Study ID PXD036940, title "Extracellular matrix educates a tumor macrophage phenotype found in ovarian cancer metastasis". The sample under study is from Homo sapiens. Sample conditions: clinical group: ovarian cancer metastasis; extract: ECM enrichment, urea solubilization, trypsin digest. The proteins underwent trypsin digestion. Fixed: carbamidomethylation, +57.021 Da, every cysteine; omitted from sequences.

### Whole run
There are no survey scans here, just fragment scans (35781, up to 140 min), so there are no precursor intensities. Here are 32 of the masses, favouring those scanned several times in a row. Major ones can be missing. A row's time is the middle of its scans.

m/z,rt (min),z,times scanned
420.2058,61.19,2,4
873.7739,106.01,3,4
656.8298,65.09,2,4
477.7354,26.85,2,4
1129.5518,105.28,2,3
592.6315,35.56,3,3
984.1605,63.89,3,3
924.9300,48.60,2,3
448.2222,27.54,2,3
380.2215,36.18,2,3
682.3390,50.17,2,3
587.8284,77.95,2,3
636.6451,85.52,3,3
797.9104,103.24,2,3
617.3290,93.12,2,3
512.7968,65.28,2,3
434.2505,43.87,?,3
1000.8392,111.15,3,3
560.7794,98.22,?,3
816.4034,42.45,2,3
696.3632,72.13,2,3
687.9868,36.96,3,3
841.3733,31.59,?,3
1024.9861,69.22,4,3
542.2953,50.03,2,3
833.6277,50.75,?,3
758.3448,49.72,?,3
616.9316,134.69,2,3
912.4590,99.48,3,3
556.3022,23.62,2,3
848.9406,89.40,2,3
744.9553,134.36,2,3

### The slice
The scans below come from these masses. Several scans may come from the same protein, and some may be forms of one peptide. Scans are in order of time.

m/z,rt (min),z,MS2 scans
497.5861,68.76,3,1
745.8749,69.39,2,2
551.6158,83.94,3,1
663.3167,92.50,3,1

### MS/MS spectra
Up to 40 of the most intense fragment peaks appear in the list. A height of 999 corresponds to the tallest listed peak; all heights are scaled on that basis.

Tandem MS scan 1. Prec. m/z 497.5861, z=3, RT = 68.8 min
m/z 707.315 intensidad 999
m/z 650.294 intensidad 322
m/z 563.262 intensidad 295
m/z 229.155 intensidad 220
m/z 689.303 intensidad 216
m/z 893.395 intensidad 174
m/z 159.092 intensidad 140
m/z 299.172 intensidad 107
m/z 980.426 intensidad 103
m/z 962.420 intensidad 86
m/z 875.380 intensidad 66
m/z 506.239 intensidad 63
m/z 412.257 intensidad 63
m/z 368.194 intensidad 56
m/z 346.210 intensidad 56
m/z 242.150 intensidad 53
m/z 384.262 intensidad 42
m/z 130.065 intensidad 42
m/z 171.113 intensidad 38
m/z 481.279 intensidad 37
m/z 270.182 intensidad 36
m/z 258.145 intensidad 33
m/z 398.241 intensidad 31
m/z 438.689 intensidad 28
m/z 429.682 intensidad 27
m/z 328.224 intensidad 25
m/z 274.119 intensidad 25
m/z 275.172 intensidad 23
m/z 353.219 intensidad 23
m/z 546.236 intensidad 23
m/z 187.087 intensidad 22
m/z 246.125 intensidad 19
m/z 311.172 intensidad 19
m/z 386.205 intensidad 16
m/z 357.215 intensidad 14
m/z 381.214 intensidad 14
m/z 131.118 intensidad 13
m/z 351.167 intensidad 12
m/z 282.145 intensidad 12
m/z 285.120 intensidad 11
Call: LQGIVSWGSGCAQK
Confidence in the match: firm
Source protein: Serine protease 1 (PRSS1, P00760, Bos taurus), a common contaminant
Matched peaks:
y2 275.172
y3 346.210
y4 506.239
y5 563.262
y6 650.294
y7 707.315
y8 893.395
y9 980.426
b2 242.150
b3 299.172
b4 412.257
y2-NH3 258.145
y5-NH3 546.236
y7-H2O 689.303
y8-H2O 875.380
y8-NH3^2 438.689
y9-H2O 962.420
b3-NH3 282.145
a4 384.262
internal GI 171.113
internal SW-CO 246.125
internal GIV 270.182
internal SW 274.119
internal GIVS 357.215
internal QGIV 398.241
Imm-W 159.092

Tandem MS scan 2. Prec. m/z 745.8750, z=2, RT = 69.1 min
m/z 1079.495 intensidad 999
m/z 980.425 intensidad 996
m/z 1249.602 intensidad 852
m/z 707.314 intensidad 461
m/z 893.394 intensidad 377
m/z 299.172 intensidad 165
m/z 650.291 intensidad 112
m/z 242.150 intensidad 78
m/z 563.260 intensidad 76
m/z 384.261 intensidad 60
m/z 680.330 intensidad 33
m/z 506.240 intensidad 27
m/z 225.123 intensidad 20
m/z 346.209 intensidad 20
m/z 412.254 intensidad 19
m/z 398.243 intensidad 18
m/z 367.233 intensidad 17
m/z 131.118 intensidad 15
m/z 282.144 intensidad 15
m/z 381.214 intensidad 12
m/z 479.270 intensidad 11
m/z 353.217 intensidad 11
The same neutral mass as scan 1, in a different charge state and at about the same time. Shared peaks include that scan's b4, y3, y4, y5, y6, y7, y8 and y9.
Call: LQGIVSWGSGCAQK
Confidence in the match: firm
Source protein: Serine protease 1 (PRSS1, P00760, Bos taurus), a common contaminant
Matched peaks:
y3 346.209
y4 506.240
y5 563.260
y6 650.291
y7 707.314
y8 893.394
y9 980.425
y10 1079.495
y12 1249.602
b2 242.150
b3 299.172
b4 412.254
y13-H2O^2 680.330
b2-NH3 225.123
b3-NH3 282.144
a4 384.261
internal QGIV 398.243

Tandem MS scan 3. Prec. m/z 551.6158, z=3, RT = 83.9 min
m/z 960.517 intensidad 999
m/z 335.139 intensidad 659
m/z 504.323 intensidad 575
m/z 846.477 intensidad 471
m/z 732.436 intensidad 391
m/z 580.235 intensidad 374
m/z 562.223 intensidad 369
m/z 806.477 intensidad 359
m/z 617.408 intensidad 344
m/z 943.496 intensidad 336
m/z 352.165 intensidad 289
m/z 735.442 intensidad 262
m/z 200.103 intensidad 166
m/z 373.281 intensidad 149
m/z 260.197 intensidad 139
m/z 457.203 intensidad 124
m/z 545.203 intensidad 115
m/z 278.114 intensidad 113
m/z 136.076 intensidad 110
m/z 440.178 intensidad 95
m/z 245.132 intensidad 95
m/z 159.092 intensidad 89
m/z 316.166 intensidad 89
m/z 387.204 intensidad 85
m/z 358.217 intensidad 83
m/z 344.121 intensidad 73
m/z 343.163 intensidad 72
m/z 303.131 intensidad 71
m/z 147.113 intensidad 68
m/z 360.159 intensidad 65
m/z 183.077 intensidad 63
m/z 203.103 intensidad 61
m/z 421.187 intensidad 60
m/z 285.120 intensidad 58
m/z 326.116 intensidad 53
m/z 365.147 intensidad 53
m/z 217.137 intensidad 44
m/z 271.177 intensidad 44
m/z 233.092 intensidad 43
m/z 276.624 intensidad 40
Call: YNSNTLNNDIMLIK
Confidence in the match: firm
Source protein: Serine protease 1 (PRSS1, P00760, Bos taurus), a common contaminant
Matched peaks:
y1 147.113
y2 260.197
y3 373.281
y4 504.323
y5 617.408
y6 732.436
y7 846.477
y8 960.517
b2 278.114
b3 365.147
b5 580.235
y8-NH3 943.496
b5-H2O 562.223
internal IM-CO 217.137
internal IM 245.132
internal SNT-H2O 285.120
internal SNT 303.131
internal NDI 343.163
internal NND 344.121
internal IML 358.217
internal DIM 360.159
internal LNND 457.203
Imm-Y 136.076

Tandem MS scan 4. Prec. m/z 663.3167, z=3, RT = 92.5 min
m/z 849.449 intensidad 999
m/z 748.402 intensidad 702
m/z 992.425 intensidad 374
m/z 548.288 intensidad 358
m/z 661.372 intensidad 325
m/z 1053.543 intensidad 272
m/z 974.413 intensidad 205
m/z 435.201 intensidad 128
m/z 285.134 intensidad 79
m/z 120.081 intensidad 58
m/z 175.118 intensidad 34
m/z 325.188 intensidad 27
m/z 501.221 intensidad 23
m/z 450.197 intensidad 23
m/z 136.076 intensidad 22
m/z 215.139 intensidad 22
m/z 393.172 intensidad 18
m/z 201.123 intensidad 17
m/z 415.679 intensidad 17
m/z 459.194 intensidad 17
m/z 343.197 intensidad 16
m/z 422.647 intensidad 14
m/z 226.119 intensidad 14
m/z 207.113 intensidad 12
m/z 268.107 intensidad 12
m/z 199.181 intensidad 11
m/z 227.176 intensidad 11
Call: FHSFGGGTGSGFTSLLMER
Confidence in the match: firm
Source protein: Tubulin alpha-1B chain (TUBA1B, P68363) (or a close relative)
Matched peaks:
y1 175.118
y3 435.201
y4 548.288
y5 661.372
y6 748.402
y7 849.449
y9 1053.543
b2 285.134
b11 992.425
b4-H2O 501.221
b9-H2O^2 415.679
b10-H2O^2 459.194
b11-H2O 974.413
internal LL-CO 199.181
internal SL 201.123
internal LL 227.176
Imm-F 120.081

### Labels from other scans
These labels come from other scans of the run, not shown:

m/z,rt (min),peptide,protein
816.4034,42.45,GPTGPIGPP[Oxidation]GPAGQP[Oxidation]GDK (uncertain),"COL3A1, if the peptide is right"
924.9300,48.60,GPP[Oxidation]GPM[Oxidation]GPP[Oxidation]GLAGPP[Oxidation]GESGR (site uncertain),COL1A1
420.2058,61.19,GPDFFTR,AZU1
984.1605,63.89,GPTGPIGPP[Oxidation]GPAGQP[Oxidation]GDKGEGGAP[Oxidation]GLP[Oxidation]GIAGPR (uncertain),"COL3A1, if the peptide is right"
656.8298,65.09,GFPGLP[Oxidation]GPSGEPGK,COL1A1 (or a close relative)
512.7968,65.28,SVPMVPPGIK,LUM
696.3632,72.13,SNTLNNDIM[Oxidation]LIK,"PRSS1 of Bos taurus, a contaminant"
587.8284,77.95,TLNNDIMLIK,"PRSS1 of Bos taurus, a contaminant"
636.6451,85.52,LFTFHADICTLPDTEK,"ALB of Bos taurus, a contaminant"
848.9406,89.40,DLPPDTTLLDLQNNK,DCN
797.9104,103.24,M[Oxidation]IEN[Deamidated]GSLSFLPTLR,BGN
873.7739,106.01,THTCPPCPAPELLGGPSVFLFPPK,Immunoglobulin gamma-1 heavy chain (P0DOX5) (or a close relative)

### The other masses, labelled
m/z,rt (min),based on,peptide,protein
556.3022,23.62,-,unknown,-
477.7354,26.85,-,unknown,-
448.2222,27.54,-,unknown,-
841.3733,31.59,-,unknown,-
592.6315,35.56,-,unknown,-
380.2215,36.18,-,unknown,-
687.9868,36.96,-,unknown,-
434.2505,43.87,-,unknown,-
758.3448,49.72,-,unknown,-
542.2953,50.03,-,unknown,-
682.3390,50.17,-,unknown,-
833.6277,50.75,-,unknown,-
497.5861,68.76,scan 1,LQGIVSWGSGCAQK,"PRSS1 of Bos taurus, a contaminant"
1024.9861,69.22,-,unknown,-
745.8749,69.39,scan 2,LQGIVSWGSGCAQK,"PRSS1 of Bos taurus, a contaminant"
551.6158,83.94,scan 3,YNSNTLNNDIMLIK,"PRSS1 of Bos taurus, a contaminant"
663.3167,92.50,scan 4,FHSFGGGTGSGFTSLLMER,TUBA1B (or a close relative)
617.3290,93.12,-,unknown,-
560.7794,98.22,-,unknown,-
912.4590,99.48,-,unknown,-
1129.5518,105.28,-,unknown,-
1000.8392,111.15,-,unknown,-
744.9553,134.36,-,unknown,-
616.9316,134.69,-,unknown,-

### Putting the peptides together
- Scans 1, 2 and 3: 2 peptides of Serine protease 1 (PRSS1, P00760, Bos taurus), a common contaminant. These scans cover residues 99-112 and 210-223 of its 246 residues.